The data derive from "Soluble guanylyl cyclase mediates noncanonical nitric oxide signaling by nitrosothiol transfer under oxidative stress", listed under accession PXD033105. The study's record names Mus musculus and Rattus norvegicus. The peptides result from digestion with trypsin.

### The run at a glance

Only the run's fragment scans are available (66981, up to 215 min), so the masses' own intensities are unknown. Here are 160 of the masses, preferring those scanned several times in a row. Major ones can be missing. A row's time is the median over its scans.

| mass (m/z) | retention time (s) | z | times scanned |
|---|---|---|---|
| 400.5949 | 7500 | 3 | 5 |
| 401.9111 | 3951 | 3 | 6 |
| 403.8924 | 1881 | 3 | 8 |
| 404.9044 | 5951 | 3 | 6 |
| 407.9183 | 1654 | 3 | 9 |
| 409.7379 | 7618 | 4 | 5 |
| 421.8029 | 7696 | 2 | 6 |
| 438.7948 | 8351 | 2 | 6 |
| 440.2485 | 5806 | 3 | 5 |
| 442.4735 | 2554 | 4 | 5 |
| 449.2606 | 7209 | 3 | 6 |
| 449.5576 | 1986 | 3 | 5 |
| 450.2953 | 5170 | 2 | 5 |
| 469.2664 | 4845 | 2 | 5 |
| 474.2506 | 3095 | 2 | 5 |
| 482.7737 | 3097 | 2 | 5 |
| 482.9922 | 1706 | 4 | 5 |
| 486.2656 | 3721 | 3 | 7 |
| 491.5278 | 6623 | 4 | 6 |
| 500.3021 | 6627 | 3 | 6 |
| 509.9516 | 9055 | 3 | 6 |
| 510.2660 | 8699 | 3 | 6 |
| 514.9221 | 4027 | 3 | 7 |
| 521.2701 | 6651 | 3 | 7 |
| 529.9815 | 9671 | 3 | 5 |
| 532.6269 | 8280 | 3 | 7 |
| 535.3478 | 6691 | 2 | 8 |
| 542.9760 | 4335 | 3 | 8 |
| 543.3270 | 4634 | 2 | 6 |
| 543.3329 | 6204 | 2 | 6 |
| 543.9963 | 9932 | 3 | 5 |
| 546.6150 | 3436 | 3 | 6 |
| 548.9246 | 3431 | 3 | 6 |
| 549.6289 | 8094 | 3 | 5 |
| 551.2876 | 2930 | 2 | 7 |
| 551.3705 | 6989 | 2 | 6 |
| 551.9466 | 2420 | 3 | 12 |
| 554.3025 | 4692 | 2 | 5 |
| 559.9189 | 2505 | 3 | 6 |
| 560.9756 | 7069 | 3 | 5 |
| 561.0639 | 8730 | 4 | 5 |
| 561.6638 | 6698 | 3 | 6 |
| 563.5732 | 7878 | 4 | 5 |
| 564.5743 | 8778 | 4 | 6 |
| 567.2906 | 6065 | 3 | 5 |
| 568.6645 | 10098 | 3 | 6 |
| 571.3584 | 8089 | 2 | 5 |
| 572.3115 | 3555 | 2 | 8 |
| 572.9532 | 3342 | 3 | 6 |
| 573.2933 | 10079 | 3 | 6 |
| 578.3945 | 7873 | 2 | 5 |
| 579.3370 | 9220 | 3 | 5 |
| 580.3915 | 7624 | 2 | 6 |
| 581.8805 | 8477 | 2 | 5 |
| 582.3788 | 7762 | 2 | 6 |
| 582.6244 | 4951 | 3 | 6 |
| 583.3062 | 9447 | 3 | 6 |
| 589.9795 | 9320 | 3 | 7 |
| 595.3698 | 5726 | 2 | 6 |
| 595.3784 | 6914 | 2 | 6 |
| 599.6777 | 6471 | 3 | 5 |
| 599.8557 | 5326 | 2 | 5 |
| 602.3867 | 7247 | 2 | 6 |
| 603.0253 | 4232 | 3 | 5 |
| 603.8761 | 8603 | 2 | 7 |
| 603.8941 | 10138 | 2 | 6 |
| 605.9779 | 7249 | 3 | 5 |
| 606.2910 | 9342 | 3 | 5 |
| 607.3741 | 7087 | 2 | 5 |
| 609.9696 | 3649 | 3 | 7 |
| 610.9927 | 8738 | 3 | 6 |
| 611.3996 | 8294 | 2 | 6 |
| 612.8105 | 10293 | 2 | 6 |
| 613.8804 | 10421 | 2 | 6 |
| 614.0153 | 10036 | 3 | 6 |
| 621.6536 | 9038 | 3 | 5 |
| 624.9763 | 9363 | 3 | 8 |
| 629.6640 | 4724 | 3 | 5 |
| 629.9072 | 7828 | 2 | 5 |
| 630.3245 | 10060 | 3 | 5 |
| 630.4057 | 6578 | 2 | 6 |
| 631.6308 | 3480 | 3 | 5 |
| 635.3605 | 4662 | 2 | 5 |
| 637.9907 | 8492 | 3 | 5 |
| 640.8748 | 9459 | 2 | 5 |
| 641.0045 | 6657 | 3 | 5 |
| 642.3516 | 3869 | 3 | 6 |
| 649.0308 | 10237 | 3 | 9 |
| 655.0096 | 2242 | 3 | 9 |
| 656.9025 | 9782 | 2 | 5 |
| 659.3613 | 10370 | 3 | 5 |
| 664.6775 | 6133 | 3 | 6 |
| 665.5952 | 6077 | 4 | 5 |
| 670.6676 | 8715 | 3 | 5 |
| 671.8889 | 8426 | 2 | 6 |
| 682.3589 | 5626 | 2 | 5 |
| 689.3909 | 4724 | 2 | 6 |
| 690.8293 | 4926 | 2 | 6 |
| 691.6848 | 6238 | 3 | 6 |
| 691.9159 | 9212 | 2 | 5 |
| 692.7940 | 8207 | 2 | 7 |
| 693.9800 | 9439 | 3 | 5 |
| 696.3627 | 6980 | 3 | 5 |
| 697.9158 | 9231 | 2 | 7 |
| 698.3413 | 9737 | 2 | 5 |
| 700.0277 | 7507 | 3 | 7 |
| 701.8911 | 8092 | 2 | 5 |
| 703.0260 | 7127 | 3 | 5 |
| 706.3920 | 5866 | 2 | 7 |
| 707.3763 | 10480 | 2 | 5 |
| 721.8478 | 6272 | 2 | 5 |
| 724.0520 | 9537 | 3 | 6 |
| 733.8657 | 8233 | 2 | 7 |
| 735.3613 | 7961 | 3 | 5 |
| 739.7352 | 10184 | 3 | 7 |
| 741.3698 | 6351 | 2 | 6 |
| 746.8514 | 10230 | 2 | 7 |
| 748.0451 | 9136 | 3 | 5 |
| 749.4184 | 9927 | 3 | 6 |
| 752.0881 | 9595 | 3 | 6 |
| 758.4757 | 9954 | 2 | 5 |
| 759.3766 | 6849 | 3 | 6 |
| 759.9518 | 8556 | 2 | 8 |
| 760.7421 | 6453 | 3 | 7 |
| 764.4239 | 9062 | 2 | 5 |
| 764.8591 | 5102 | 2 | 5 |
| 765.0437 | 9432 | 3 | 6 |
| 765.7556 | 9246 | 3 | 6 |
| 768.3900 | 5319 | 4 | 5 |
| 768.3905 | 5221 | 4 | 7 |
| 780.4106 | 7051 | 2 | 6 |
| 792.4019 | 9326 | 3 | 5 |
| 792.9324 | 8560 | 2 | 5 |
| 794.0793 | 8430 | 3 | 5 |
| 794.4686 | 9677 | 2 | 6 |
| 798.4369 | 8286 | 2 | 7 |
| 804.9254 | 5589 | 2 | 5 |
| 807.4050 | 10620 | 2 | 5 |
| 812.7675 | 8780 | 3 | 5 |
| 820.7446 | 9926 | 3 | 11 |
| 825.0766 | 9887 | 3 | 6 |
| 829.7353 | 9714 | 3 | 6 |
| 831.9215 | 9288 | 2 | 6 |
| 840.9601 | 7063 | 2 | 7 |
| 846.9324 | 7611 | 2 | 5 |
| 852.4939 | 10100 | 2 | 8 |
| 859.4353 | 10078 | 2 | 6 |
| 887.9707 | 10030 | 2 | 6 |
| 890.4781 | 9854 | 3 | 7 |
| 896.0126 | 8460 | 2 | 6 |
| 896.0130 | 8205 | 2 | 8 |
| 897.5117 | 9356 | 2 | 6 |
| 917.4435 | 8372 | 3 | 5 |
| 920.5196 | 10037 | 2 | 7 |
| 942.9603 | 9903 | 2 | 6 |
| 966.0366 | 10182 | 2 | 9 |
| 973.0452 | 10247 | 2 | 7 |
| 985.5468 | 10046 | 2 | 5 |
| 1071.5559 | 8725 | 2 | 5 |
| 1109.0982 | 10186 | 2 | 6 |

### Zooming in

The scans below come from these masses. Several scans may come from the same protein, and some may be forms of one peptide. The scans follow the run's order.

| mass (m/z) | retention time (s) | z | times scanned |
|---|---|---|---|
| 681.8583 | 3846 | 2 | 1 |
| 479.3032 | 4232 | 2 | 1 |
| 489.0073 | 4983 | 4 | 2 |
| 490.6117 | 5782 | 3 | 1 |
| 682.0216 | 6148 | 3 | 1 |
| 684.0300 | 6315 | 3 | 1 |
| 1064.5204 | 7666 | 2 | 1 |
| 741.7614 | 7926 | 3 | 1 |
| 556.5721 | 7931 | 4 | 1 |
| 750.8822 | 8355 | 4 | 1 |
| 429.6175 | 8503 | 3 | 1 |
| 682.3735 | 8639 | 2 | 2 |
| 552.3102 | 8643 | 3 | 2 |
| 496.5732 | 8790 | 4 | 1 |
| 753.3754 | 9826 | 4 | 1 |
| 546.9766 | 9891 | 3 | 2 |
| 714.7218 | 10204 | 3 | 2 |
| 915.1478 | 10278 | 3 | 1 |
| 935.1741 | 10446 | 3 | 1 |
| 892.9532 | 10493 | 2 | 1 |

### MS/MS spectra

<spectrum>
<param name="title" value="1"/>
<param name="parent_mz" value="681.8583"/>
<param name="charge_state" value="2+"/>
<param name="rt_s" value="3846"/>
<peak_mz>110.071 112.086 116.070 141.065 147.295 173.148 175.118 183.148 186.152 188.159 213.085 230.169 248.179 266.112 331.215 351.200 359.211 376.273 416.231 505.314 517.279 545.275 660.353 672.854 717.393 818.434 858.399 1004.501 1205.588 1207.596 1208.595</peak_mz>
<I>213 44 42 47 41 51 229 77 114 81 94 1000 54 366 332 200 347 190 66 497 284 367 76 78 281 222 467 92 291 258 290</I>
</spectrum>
Sequence: (tmt)-EGETPDEK(tmt)
Confidence: 99%
Protein: Hypoxia up-regulated protein 1 (Hyou1, Q63617, Rattus norvegicus)
Interpreted peaks:
230.169 tag ion
505.314 y2
858.399 b6
545.275 b3
359.211 b1
331.215 a1
517.279 a3
717.393 y4
818.434 y5
376.273 y1
213.085 internal PD
1004.501 y7
672.854 precursor-H2O(2+)
416.231 b2

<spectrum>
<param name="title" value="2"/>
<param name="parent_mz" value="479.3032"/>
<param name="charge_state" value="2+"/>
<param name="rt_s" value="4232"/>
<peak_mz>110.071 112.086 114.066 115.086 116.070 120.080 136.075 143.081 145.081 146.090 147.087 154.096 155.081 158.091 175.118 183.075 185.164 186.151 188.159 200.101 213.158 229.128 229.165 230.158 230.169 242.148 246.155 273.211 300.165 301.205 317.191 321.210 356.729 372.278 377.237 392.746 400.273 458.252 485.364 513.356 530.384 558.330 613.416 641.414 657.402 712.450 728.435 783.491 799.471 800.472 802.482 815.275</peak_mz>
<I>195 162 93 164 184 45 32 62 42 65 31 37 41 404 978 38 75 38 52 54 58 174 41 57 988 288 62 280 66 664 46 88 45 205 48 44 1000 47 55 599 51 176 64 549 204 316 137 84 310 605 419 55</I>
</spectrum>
Sequence: (tmt)-AVLQAAR
Confidence: 80%
Protein: Hypoxia up-regulated protein 1 (Hyou1, Q63617, Rattus norvegicus) (or a close relative), if the peptide is right
Interpreted peaks:
400.273 b2
230.169 tag ion
175.118 y1
301.205 b1
513.356 b3
641.414 b4
158.091 y1-NH3
712.450 b5
242.148 internal LQ
273.211 a1
372.278 a2
657.402 y6
558.330 y5
229.128 y2-NH3
115.086 internal AA-CO
112.086 imm(R-NH3)
783.491 b6
185.164 internal VL-CO
300.165 y3-NH3
613.416 a4
143.081 internal AA
246.155 y2
213.158 internal VL
485.364 a3
200.101 internal QA
317.191 y3

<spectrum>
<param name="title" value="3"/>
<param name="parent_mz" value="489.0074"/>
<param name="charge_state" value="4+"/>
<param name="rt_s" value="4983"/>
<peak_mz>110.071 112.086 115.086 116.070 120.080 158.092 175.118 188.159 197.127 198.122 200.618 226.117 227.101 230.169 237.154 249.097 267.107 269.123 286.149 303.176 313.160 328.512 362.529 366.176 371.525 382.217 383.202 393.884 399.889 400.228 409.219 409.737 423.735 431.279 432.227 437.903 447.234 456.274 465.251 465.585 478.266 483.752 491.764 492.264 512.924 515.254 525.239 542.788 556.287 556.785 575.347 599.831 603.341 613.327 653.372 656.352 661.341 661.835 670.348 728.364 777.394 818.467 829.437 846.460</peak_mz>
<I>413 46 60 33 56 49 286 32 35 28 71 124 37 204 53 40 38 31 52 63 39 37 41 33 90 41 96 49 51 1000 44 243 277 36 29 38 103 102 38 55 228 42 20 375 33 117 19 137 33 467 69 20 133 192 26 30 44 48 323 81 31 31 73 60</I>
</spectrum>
Sequence: (tmt)-SRFPEHELNVDPQR
Confidence: 99%
Protein: Hypoxia up-regulated protein 1 (Hyou1, Q63617, Rattus norvegicus)
Interpreted peaks:
400.228 y3
556.785 b7(2+)
110.071 imm(H)
492.264 b6(2+)
670.348 b9(2+)
175.118 y1
423.735 b5(2+)
230.169 tag ion
613.327 b8(2+)
603.341 b3-NH3
226.117 internal PQ
515.254 y4
447.234 b9(3+)
456.274 b2-NH3
383.202 y3-NH3
371.525 b7(3+)
728.364 y6
829.437 b5-NH3
200.618 y3(2+)
303.176 y2
846.460 b5
120.080 imm(F)
237.154 b2(2+)
286.149 y2-NH3
158.092 y1-NH3
661.835 b9-NH3(2+)
112.086 imm(R-NH3)
409.219 b8(3+)
661.341 b9-H2O(2+)
483.752 b6-NH3(2+)
382.217 y3-H2O
249.097 internal EH-H2O
267.107 internal EH
328.512 b6(3+)
227.101 internal PE
777.394 b11(2+)
818.467 a5
198.122 internal PQ-CO

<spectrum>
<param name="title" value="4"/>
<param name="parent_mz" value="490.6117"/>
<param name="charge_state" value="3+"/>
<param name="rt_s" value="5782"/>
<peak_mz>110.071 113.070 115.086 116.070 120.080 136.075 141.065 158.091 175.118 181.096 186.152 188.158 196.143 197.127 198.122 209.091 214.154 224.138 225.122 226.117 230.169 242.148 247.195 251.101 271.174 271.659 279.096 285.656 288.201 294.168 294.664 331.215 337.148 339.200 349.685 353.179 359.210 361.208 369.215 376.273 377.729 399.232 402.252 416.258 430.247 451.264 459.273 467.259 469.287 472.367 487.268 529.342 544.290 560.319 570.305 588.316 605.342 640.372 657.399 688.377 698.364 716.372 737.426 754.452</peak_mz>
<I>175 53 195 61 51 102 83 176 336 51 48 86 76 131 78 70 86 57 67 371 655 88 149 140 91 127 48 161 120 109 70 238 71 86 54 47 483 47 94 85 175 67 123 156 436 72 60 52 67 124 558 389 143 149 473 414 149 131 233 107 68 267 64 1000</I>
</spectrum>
Sequence: (tmt)-EAGTQPQLQIR
Confidence: 99%
Protein: Hypoxia up-regulated protein 1 (Hyou1, Q63617, Rattus norvegicus)
Interpreted peaks:
754.452 y6
230.169 tag ion
487.268 b3
359.210 b1
570.305 b4-H2O
430.247 b2
588.316 b4
529.342 y4
226.117 internal QP
175.118 y1
716.372 b5
331.215 a1
657.399 y5
158.091 y1-NH3
377.729 y6(2+)
416.258 y3
560.319 a4
640.372 y5-NH3
402.252 a2
288.201 y2
688.377 a5
369.215 y6-NH3(2+)
271.174 y2-NH3
242.148 internal QL
214.154 internal QL-CO
339.200 internal PQL
198.122 internal QP-CO
698.364 b5-H2O
399.232 y3-NH3
737.426 y6-NH3
459.273 a3
467.259 internal QPQL

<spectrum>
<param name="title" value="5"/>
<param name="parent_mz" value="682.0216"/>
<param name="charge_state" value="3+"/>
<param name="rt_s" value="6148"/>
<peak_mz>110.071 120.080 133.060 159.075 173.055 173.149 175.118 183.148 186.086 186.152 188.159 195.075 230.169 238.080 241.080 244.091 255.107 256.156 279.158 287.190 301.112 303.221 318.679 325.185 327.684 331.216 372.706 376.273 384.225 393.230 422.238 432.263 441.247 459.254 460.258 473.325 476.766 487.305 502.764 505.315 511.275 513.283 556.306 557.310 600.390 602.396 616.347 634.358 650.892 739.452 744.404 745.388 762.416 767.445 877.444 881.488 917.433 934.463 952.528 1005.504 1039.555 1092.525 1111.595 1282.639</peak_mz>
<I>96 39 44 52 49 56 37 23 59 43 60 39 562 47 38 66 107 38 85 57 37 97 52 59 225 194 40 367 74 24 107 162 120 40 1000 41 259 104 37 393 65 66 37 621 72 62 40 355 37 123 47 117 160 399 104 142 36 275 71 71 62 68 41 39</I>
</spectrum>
Sequence: (tmt)-TEPPLNASAGDQEEK(tmt)
Confidence: 99%
Protein: Hypoxia up-regulated protein 1 (Hyou1, Q63617, Rattus norvegicus)
Interpreted peaks:
460.258 b2
557.310 b3
230.169 tag ion
767.445 b5
505.315 y2
376.273 y1
634.358 y3
934.463 y6
331.216 b1
432.263 a2
762.416 y4
881.488 b6
739.452 a5
745.388 y4-NH3
422.238 internal PPLN
487.305 y2-H2O
877.444 y5
303.221 a1
1005.504 y7
952.528 b7
1092.525 y8
244.091 internal DQ
1039.555 b8
186.086 internal NA
325.185 internal PLN
159.075 internal AS
173.055 internal GD
744.404 y4-H2O
616.347 y3-H2O
372.706 y4-H2O(2+)
1282.639 b11
301.112 internal GDQ
917.433 y6-NH3

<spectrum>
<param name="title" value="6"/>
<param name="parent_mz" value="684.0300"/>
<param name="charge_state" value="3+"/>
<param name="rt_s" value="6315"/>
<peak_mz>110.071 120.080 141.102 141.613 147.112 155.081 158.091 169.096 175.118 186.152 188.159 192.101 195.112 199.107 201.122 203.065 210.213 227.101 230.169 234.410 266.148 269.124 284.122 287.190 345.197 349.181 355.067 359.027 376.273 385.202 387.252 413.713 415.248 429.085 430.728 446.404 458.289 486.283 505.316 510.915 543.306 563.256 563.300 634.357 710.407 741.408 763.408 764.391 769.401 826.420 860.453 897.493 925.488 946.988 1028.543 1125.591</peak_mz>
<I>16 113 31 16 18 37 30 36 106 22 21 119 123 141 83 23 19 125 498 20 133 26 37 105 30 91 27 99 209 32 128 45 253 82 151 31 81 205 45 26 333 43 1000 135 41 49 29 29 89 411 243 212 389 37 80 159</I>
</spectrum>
Sequence: (tmt)-GQAGPEGVPPAPEEEK(tmt)
Confidence: 99%
Protein: Hypoxia up-regulated protein 1 (Hyou1, Q63617, Rattus norvegicus)
Interpreted peaks:
563.300 y8(2+)
230.169 tag ion
826.420 b7
925.488 b8
543.306 b4
415.248 b2
860.453 y5
897.493 a8
376.273 y1
486.283 b3
1125.591 y8
430.728 y5(2+)
199.107 internal PE-CO
634.357 y3
266.148 internal PPA
387.252 a2
227.101 internal PE
195.112 internal PP
287.190 b1
769.401 b6
458.289 a3
1028.543 y7
741.408 a6
505.316 y2
155.081 internal GP
284.122 internal GPE
169.096 internal PA
141.102 internal PA-CO

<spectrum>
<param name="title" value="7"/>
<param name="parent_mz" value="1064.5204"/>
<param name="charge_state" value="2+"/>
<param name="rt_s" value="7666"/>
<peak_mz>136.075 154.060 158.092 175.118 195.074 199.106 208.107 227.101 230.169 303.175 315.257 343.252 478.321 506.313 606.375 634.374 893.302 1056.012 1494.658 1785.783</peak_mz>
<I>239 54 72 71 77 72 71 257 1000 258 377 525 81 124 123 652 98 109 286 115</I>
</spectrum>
Sequence: (tmt)-LYQPEYQEVSTEEQR
Confidence: 90%
Protein: Hypoxia up-regulated protein 1 (Hyou1, Q63617, Rattus norvegicus)
Interpreted peaks:
230.169 tag ion
634.374 b3
343.252 b1
315.257 a1
1494.658 y12
303.175 y2
227.101 internal PE
136.075 imm(Y)
506.313 b2
606.375 a3
1785.783 y14
1056.012 precursor-NH3(2+)
478.321 a2
199.106 internal PE-CO
158.092 y1-NH3
175.118 y1

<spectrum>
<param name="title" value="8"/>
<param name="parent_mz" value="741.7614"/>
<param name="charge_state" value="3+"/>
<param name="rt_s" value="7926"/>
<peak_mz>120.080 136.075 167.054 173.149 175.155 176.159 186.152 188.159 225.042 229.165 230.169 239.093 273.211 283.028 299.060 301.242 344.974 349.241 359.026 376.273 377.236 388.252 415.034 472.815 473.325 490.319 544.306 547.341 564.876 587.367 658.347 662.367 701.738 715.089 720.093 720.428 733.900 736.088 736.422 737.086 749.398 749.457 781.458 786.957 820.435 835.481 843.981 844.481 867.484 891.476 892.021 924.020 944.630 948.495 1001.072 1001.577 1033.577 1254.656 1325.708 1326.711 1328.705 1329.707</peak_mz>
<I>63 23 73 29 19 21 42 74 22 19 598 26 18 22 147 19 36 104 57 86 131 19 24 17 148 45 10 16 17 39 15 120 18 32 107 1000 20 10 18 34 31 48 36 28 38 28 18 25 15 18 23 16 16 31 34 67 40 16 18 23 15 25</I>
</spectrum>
Sequence: (tmt)-FLGDSAAGM(ox)AIK(tmt)NPK(tmt)
Confidence: 99%
Protein: Hypoxia up-regulated protein 1 (Hyou1, Q63617, Rattus norvegicus)
Interpreted peaks:
720.428 precursor-CH4SO(3+)
230.169 tag ion
473.325 y2
377.236 b1
662.367 b4
349.241 a1
376.273 y1
120.080 imm(F)
749.457 y11-CH4SO(2+)
490.319 b2
587.367 y3
820.435 b6
781.458 y11(2+)
948.495 b8
749.398 b5
835.481 y13-CH4SO(2+)
892.021 y14-CH4SO(2+)
891.476 b7
736.422 precursor-NH3(3+) M+1
472.815 y4(2+)
564.876 y6(2+)
924.020 y14(2+)
547.341 b3
944.630 y4
867.484 y13(2+)
736.088 precursor-NH3(3+)

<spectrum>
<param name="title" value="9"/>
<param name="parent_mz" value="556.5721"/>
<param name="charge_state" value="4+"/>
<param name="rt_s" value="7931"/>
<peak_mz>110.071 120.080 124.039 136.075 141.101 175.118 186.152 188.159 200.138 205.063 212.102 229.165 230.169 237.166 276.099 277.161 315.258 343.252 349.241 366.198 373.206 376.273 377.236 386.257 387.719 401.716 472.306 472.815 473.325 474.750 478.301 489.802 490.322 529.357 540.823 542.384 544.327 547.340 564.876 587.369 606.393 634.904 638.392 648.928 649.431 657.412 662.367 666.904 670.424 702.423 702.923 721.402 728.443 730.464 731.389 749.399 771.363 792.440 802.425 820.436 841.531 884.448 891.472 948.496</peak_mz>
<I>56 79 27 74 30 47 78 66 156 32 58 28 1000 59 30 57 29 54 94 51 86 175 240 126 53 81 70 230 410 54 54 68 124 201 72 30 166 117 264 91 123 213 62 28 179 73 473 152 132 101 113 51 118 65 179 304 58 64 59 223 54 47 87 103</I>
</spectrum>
Same neutral mass as scan 8, at another charge and at about the same time. Recurring here: scan 8's b6, b7, b8, y1, y2, y3, y4(2+) and y6(2+).
Sequence: (tmt)-FLGDSAAGM(ox)AIK(tmt)NPK(tmt)
Confidence: 99%
Protein: Hypoxia up-regulated protein 1 (Hyou1, Q63617, Rattus norvegicus)
Interpreted peaks:
230.169 tag ion
662.367 b4
473.325 y2
749.399 b5
564.876 y6(2+)
377.236 b1
472.815 y4(2+)
820.436 b6
634.904 y8-CH4SO(2+)
529.357 y5(2+)
731.389 b5-H2O
376.273 y1
666.904 y8(2+)
670.424 y9-CH4SO(2+)
490.322 b2
606.393 y7-CH4SO(2+)
547.340 b3
702.923 y9(2+) M+1
948.496 b8
702.423 y9(2+)
349.241 a1
587.369 y3
891.472 b7
120.080 imm(F)
472.306 b2-H2O
792.440 a6
638.392 y7(2+)
802.425 b6-H2O
237.166 y2(2+)
212.102 internal NP
721.402 a5
205.063 internal GM(ox)
276.099 internal AGM(ox)
542.384 internal AIK(tmt)

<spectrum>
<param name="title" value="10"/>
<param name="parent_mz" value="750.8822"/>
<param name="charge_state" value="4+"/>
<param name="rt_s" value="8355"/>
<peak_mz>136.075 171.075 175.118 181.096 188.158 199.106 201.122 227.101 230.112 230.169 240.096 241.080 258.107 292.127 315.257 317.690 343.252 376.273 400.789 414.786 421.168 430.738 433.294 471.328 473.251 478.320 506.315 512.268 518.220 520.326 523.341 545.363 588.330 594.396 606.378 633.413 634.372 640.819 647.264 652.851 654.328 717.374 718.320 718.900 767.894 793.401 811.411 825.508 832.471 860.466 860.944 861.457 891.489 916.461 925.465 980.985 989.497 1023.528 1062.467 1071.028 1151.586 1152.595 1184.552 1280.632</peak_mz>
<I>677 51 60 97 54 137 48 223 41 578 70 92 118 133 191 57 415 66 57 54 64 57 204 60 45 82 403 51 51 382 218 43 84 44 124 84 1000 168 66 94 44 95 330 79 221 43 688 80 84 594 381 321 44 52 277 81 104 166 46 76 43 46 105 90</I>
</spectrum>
Against scan 7, the neutral mass is about 872.47 Da heavier. Shared peaks include that scan's b1, b2 and b3.
Sequence: (tmt)-LYQPEYQEVSTEEQREEISGK(tmt)
Confidence: 99%
Protein: Hypoxia up-regulated protein 1 (Hyou1, Q63617, Rattus norvegicus)
Interpreted peaks:
634.372 b3
811.411 y12(2+)
136.075 imm(Y)
860.466 b5
230.169 tag ion
343.252 b1
506.315 b2
520.326 y3
860.944 y13(2+)
925.465 y14(2+)
227.101 internal PE
767.894 y11(2+)
433.294 y2
315.257 a1
1023.528 b6
199.106 internal PE-CO
292.127 internal YQ
606.378 a3
258.107 internal QE
1184.552 b17(2+)
989.497 y15(2+)
717.374 y10(2+)
652.851 y9(2+)
1280.632 b8
588.330 y8(2+)
633.413 y4
832.471 a5
478.320 a2
980.985 y15-NH3(2+)
1071.028 y16(2+)
240.096 internal QE-H2O
376.273 y1
647.264 internal PEYQE
421.168 internal EYQ
916.461 y14-H2O(2+)
518.220 internal YQPE
512.268 y11(3+)
201.122 internal IS
1152.595 b7 M+1
891.489 y6
1151.586 b7
230.112 internal QE-CO

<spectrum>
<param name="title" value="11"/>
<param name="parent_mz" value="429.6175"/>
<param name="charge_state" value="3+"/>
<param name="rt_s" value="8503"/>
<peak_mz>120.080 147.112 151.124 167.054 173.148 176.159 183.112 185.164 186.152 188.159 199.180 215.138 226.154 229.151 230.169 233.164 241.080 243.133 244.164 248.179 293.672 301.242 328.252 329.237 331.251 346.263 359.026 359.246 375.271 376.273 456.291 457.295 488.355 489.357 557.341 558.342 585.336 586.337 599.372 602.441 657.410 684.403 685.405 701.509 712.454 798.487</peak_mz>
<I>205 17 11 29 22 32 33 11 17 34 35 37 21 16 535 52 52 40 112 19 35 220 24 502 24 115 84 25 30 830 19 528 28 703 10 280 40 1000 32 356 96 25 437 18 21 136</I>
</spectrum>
Sequence: (tmt)-VQEVLLK(tmt)
Confidence: 99%
Protein: Hypoxia up-regulated protein 1 (Hyou1, Q63617, Rattus norvegicus)
Interpreted peaks:
586.337 b3
376.273 y1
489.357 y2
230.169 tag ion
457.295 b2
329.237 b1
685.405 b4
602.441 y3
558.342 a3
301.242 a1
798.487 b5
657.410 a4
359.246 y1-NH3
701.509 y4

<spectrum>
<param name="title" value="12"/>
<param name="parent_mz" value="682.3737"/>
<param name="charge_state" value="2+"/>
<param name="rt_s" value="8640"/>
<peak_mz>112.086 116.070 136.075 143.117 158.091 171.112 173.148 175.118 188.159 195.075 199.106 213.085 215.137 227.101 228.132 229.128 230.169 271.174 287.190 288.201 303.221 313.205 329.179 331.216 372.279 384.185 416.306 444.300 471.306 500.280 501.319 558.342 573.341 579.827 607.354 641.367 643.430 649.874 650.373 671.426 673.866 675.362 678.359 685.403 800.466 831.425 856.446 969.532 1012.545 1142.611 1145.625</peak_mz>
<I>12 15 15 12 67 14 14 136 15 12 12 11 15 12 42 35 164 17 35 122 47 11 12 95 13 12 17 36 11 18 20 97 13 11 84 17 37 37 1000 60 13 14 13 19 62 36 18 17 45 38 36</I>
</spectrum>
Sequence: (tmt)-TLGGLEM(ox)ELR
Confidence: 99%
Protein: Hypoxia up-regulated protein 1 (Hyou1, Q63617, Rattus norvegicus)
Interpreted peaks:
650.373 precursor-CH4SO(2+)
230.169 tag ion
175.118 y1
288.201 y2
558.342 b4
331.216 b1
158.091 y1-NH3
800.466 b6
671.426 b5
303.221 a1
1012.545 b8-CH4SO
228.132 internal LGG
643.430 a5
444.300 b2
501.319 b3
856.446 y8-CH4SO
500.280 y4-CH4SO
416.306 a2
271.174 y2-NH3
969.532 y9-CH4SO
112.086 imm(R-NH3)

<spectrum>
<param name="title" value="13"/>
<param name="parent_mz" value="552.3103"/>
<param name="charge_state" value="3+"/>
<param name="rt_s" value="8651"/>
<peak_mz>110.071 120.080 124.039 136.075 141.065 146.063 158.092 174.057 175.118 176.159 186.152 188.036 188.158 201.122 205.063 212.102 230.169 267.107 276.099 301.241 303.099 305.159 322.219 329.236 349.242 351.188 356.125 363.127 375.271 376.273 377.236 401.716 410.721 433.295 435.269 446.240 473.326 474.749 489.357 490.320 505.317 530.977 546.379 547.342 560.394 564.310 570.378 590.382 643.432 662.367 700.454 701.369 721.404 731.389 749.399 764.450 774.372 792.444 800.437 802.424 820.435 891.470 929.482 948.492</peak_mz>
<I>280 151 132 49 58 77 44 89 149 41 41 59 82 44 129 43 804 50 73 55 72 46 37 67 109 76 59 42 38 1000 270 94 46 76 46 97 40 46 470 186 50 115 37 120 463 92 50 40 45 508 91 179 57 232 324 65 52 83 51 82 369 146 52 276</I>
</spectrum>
Relative to scan 9, the neutral mass is about 568.35 Da lighter. Shared peaks include scan 9's b2, b3, b4, b5, b6, b7, b8 and y1.
Sequence: (tmt)-FLGDSAAGM(ox)AIK(tmt)
Confidence: 99%
Protein: Hypoxia up-regulated protein 1 (Hyou1, Q63617, Rattus norvegicus)
Interpreted peaks:
376.273 y1
230.169 tag ion
662.367 b4
489.357 y2
560.394 y3
820.435 b6
749.399 b5
948.492 b8
377.236 b1
731.389 b5-H2O
490.320 b2
120.080 imm(F)
891.470 b7
205.063 internal GM(ox)
547.342 b3
530.977 precursor-CH4SO(3+)
349.242 a1
700.454 y5-CH4SO
792.444 a6
802.424 b6-H2O
276.099 internal AGM(ox)
764.450 y5
721.404 a5
643.432 y4-CH4SO

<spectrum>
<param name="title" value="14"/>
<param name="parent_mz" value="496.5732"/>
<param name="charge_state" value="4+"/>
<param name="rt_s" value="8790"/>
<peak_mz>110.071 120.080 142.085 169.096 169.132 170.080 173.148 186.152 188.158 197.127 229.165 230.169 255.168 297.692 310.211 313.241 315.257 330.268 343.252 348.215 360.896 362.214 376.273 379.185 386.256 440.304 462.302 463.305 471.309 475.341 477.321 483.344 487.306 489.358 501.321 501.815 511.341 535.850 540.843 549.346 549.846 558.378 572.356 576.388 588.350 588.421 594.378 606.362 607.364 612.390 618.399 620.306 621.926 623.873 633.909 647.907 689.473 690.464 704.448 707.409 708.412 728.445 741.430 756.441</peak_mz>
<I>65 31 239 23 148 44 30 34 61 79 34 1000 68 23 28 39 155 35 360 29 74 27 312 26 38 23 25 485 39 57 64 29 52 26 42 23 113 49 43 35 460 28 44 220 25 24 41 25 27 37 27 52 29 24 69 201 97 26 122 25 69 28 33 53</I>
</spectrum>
Sequence: (tmt)-LPATEK(tmt)PVLLSK(tmt)
Confidence: 99%
Protein: Hypoxia up-regulated protein 1 (Hyou1, Q63617, Rattus norvegicus)
Interpreted peaks:
230.169 tag ion
463.305 y2
549.846 b6(2+)
343.252 b1
376.273 y1
576.388 y3
647.907 b8(2+)
315.257 a1
169.132 internal PV-CO
704.448 b9(2+)
511.341 b3
689.473 y4
197.127 internal PV
756.441 internal PATEK(tmt)
487.306 internal EK(tmt)
540.843 b6-H2O(2+)
594.378 b4-H2O
386.256 y5-NH3(2+)
612.390 b4
741.430 b5
621.926 y7(2+)
483.344 a3
310.211 internal PVL
558.378 y3-H2O
588.350 internal TEK(tmt)
169.096 internal PA
440.304 b2

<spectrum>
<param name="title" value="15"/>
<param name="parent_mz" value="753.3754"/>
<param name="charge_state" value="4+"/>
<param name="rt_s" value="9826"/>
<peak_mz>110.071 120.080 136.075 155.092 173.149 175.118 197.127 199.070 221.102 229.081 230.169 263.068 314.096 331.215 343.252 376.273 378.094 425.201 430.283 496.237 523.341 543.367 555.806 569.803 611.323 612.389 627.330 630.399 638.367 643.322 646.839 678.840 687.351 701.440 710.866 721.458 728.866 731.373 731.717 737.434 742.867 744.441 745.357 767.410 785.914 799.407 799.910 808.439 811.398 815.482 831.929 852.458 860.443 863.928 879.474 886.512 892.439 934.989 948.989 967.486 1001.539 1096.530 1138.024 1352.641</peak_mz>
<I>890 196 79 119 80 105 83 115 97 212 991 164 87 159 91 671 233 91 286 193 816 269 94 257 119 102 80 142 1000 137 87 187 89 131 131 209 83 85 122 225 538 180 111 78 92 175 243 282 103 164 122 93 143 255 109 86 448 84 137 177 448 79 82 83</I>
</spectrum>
Sequence: (tmt)-TVLSANADHM(ox)AQIEGLM(ox)DDVDFK(tmt)
Confidence: 99%
Protein: Hypoxia up-regulated protein 1 (Hyou1, Q63617, Rattus norvegicus)
Interpreted peaks:
638.367 y3
230.169 tag ion
110.071 imm(H)
523.341 y2
376.273 y1
742.867 b12(2+)
1001.539 b8
892.439 b15(2+)
430.283 b2
543.367 b3
569.803 b9(2+)
863.928 b14(2+)
799.910 b13(2+) M+1
378.094 internal M(ox)DD
737.434 y4
120.080 imm(F)
678.840 b11(2+)
967.486 y6
799.407 b13(2+)
263.068 internal M(ox)D
815.482 b6
331.215 b1
630.399 b4
643.322 b10(2+)
948.989 b16(2+)
701.440 b5
612.389 b4-H2O
852.458 y5
886.512 b7

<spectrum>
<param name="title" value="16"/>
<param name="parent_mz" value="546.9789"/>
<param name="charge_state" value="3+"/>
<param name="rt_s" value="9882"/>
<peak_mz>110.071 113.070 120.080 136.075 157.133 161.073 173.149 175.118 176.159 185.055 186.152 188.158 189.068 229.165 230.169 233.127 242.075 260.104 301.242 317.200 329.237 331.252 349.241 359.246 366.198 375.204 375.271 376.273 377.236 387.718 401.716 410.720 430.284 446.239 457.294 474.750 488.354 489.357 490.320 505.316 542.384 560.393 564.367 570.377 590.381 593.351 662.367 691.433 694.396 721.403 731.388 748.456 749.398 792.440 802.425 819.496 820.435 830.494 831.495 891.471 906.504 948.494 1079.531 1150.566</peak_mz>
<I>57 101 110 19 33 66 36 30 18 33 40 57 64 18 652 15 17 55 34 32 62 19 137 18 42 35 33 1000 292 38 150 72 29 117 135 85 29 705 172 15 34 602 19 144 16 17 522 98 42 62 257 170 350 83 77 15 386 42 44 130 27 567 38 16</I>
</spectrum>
Against scan 13, this peptide measures about 15.99 Da lighter. Shared peaks include that scan's b4, b5, b6, b7, b8, y1, y2 and y3. Shifted by that mass: that scan's y5 to 748.456.
Sequence: (tmt)-FLGDSAAGMAIK(tmt)
Confidence: 99%
Protein: Hypoxia up-regulated protein 1 (Hyou1, Q63617, Rattus norvegicus)
Interpreted peaks:
376.273 y1
489.357 y2
230.169 tag ion
560.393 y3
948.494 b8
662.367 b4
820.435 b6
749.398 b5
377.236 b1
731.388 b5-H2O
490.320 b2
748.456 y5
349.241 a1
891.471 b7
120.080 imm(F)
691.433 y4
792.440 a6
802.425 b6-H2O
161.073 internal GM-CO
189.068 internal GM
721.403 a5
260.104 internal AGM
1079.531 b9
542.384 y3-H2O
359.246 y1-NH3
1150.566 b10
819.496 y6

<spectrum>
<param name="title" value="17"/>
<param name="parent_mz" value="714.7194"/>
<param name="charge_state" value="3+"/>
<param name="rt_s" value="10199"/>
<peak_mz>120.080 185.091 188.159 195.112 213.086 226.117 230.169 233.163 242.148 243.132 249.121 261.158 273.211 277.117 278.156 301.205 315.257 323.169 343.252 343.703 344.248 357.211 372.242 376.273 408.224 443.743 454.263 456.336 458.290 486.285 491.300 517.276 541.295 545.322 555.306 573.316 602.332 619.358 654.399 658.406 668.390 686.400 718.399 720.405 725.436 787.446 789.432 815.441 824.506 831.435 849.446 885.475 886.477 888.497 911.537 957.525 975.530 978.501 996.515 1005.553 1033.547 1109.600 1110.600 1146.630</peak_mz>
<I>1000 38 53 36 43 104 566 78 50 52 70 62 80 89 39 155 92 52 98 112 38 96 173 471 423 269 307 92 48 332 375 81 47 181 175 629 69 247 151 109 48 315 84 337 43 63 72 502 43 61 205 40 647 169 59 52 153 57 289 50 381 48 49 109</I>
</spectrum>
Sequence: (tmt)-AANSLEAFIFETQDK(tmt)
Confidence: 99%
Protein: Hypoxia up-regulated protein 1 (Hyou1, Q63617, Rattus norvegicus)
Interpreted peaks:
120.080 imm(F)
886.477 b7
573.316 b4
230.169 tag ion
815.441 b6
376.273 y1
408.224 internal FIF
1033.547 b8
491.300 y2
720.405 y4
486.285 b3
686.400 b5
996.515 y6
619.358 y3
849.446 y5
545.322 a4
555.306 y7(2+)
372.242 b2
301.205 b1
658.406 a5
1146.630 b9
277.117 internal FE
273.211 a1
233.163 internal FI-CO
249.121 internal FE-CO
602.332 y3-NH3
787.446 a6
261.158 internal FI
831.435 y5-H2O
978.501 y6-H2O
243.132 internal LE
1005.553 a8
1110.600 y7 M+1
458.290 a3
1109.600 y7
668.390 b5-H2O
344.248 a2
Probably co-isolated: (tmt)-ILM(ox)DAVSPPQI/2 at m/z 714.90, with y3 357.211, y4 454.263, b2 456.336, y5 541.295, b4 718.399, b5 789.432, b6 888.497, b7 975.530

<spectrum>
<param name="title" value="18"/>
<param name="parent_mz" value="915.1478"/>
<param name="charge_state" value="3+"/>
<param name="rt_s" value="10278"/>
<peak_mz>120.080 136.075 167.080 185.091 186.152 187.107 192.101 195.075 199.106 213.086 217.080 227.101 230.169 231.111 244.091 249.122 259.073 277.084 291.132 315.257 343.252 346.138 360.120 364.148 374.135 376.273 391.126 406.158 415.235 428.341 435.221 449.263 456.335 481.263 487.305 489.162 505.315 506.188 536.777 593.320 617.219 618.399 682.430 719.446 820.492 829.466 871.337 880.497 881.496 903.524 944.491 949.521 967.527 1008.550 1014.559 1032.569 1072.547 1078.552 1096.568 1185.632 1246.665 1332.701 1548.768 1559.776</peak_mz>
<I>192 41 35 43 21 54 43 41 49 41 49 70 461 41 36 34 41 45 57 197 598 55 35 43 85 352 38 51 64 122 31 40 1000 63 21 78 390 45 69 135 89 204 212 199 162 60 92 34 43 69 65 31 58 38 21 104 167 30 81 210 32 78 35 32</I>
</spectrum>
Sequence: (tmt)-LIPEM(ox)DQIFTDVEM(ox)TTLEK(tmt)
Confidence: 90%
Protein: Hypoxia up-regulated protein 1 (Hyou1, Q63617, Rattus norvegicus)
Interpreted peaks:
456.335 b2
343.252 b1
230.169 tag ion
505.315 y2
376.273 y1
682.430 b4
1185.632 b8
618.399 y3
719.446 y4
315.257 a1
120.080 imm(F)
1072.547 b7
820.492 y5
428.341 a2
1032.569 y7-CH4SO
617.219 internal PEM(ox)DQ
374.135 internal PEM(ox)
1096.568 y7
1332.701 b9
489.162 internal PEM(ox)D
227.101 internal PE
903.524 y6-CH4SO
944.491 b6
829.466 b5
967.527 y6
346.138 internal FTD-H2O
199.106 internal PE-CO
217.080 internal TD
277.084 internal EM(ox)
364.148 internal FTD
259.073 internal EM(ox)-H2O
231.111 internal FT-H2O
1008.550 b7-CH4SO
391.126 internal M(ox)DQ
244.091 internal DQ
1548.768 b11
249.122 internal FT
880.497 b6-CH4SO
1246.665 y9-CH4SO
949.521 y6-H2O
1078.552 y7-H2O
487.305 y2-H2O

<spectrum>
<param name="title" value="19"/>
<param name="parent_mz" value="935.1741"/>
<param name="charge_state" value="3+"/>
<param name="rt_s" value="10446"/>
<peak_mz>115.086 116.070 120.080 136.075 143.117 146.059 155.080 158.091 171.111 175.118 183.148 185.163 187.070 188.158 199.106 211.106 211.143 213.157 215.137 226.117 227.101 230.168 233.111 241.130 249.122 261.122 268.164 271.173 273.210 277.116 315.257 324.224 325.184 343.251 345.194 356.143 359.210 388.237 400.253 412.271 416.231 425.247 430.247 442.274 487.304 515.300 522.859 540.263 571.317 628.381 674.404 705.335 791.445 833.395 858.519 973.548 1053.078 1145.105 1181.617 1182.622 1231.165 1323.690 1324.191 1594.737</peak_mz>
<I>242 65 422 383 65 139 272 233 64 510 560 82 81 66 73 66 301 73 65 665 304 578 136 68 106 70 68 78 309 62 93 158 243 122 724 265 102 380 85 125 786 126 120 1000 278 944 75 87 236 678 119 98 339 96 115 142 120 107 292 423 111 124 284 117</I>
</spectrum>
Sequence: (tmt)-DAVIYPILVEFTREVEEEPGLR
Confidence: 90%
Protein: Hypoxia up-regulated protein 1 (Hyou1, Q63617, Rattus norvegicus)
Interpreted peaks:
442.274 y4
515.300 b3
416.231 b2
345.194 b1
628.381 b4
230.168 tag ion
183.148 internal PI-CO
175.118 y1
120.080 imm(F)
136.075 imm(Y)
388.237 a2
791.445 b5
227.101 internal EP
211.143 internal PI
1181.617 b18(2+)
487.304 a3
155.080 internal PG
356.143 internal EEP
571.317 y5
158.091 y1-NH3
324.224 internal PIL
425.247 y4-NH3
1145.105 y19(2+)
249.122 internal FT
185.163 internal VI-CO
271.173 y2-NH3
199.106 internal EP-CO
213.157 internal VI
261.122 internal YP
268.164 internal PGL
143.117 internal AV-CO
171.111 internal AV
277.116 internal EF

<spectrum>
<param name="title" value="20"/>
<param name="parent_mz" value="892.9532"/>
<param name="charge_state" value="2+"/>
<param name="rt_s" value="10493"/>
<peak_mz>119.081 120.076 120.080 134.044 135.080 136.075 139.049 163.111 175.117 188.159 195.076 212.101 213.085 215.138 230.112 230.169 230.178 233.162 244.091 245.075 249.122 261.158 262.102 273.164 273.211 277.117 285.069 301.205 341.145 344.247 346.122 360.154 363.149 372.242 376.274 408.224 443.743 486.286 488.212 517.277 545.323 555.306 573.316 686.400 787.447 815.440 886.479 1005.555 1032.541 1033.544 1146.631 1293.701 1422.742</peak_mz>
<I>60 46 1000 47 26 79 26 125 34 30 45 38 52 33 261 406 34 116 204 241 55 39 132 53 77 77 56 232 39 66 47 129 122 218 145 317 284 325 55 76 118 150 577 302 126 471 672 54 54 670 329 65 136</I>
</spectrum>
Against scan 17, the neutral mass is about 357.24 Da lighter. The peaks in common include scan 17's b2, b3, b4, b5, b6, b7, b8 and b9.
Sequence: (tmt)-AANSLEAFIFETQD
Confidence: 90%
Protein: Hypoxia up-regulated protein 1 (Hyou1, Q63617, Rattus norvegicus)
Interpreted peaks:
120.080 imm(F)
886.479 b7
1033.544 b8
573.316 b4
815.440 b6
230.169 tag ion
1146.631 b9
486.286 b3
408.224 internal FIF
686.400 b5
230.112 internal TQ
245.075 y2-NH3
301.205 b1
372.242 b2
244.091 y2-H2O
555.306 b4-H2O
1422.742 b11
262.102 y2
787.447 a6
363.149 y3
545.323 a4
233.162 internal FI-CO
273.211 a1
277.117 internal FE
344.247 a2
1293.701 b10
249.122 internal FE-CO
1005.555 a8
134.044 y1
346.122 y3-NH3
261.158 internal FI
212.101 internal TQ-H2O

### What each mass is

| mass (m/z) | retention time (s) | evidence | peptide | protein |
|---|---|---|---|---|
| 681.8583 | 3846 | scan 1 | (tmt)-EGETPDEK(tmt) | Hyou1 |
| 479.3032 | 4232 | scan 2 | (tmt)-AVLQAAR (uncertain) | Hyou1 (or a close relative), if the peptide is right |
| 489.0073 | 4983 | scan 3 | (tmt)-SRFPEHELNVDPQR | Hyou1 |
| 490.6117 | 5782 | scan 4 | (tmt)-EAGTQPQLQIR | Hyou1 |
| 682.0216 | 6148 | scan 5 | (tmt)-TEPPLNASAGDQEEK(tmt) | Hyou1 |
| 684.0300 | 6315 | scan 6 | (tmt)-GQAGPEGVPPAPEEEK(tmt) | Hyou1 |
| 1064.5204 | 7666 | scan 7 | (tmt)-LYQPEYQEVSTEEQR | Hyou1 |
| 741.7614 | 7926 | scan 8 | (tmt)-FLGDSAAGM(ox)AIK(tmt)NPK(tmt) | Hyou1 |
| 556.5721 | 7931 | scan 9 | (tmt)-FLGDSAAGM(ox)AIK(tmt)NPK(tmt) | Hyou1 |
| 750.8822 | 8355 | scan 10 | (tmt)-LYQPEYQEVSTEEQREEISGK(tmt) | Hyou1 |
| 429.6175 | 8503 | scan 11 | (tmt)-VQEVLLK(tmt) | Hyou1 |
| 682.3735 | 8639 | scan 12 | (tmt)-TLGGLEM(ox)ELR | Hyou1 |
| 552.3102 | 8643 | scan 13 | (tmt)-FLGDSAAGM(ox)AIK(tmt) | Hyou1 |
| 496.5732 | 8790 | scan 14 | (tmt)-LPATEK(tmt)PVLLSK(tmt) | Hyou1 |
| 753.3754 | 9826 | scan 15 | (tmt)-TVLSANADHM(ox)AQIEGLM(ox)DDVDFK(tmt) | Hyou1 |
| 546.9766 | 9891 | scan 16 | (tmt)-FLGDSAAGMAIK(tmt) | Hyou1 |
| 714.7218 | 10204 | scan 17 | (tmt)-AANSLEAFIFETQDK(tmt) | Hyou1 |
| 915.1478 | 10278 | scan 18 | (tmt)-LIPEM(ox)DQIFTDVEM(ox)TTLEK(tmt) | Hyou1 |
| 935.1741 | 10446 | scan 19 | (tmt)-DAVIYPILVEFTREVEEEPGLR | Hyou1 |
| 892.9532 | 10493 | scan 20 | (tmt)-AANSLEAFIFETQD | Hyou1 |

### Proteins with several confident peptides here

- Scans 1, 3, 4, 5, 6, 7, 8, 9, 10, 11, 12, 13, 14, 15, 16, 17, 18, 19 and 20: 17 peptides of Hypoxia up-regulated protein 1 (Hyou1, Q63617, Rattus norvegicus). These scans cover residues 80-94, 118-131, 252-262, 269-278, 318-340, 392-398, 439-460, 648-655, 670-685, 739-774, 841-859, 878-889 and 926-940 of its 999 residues. Scan 2 may belong here too.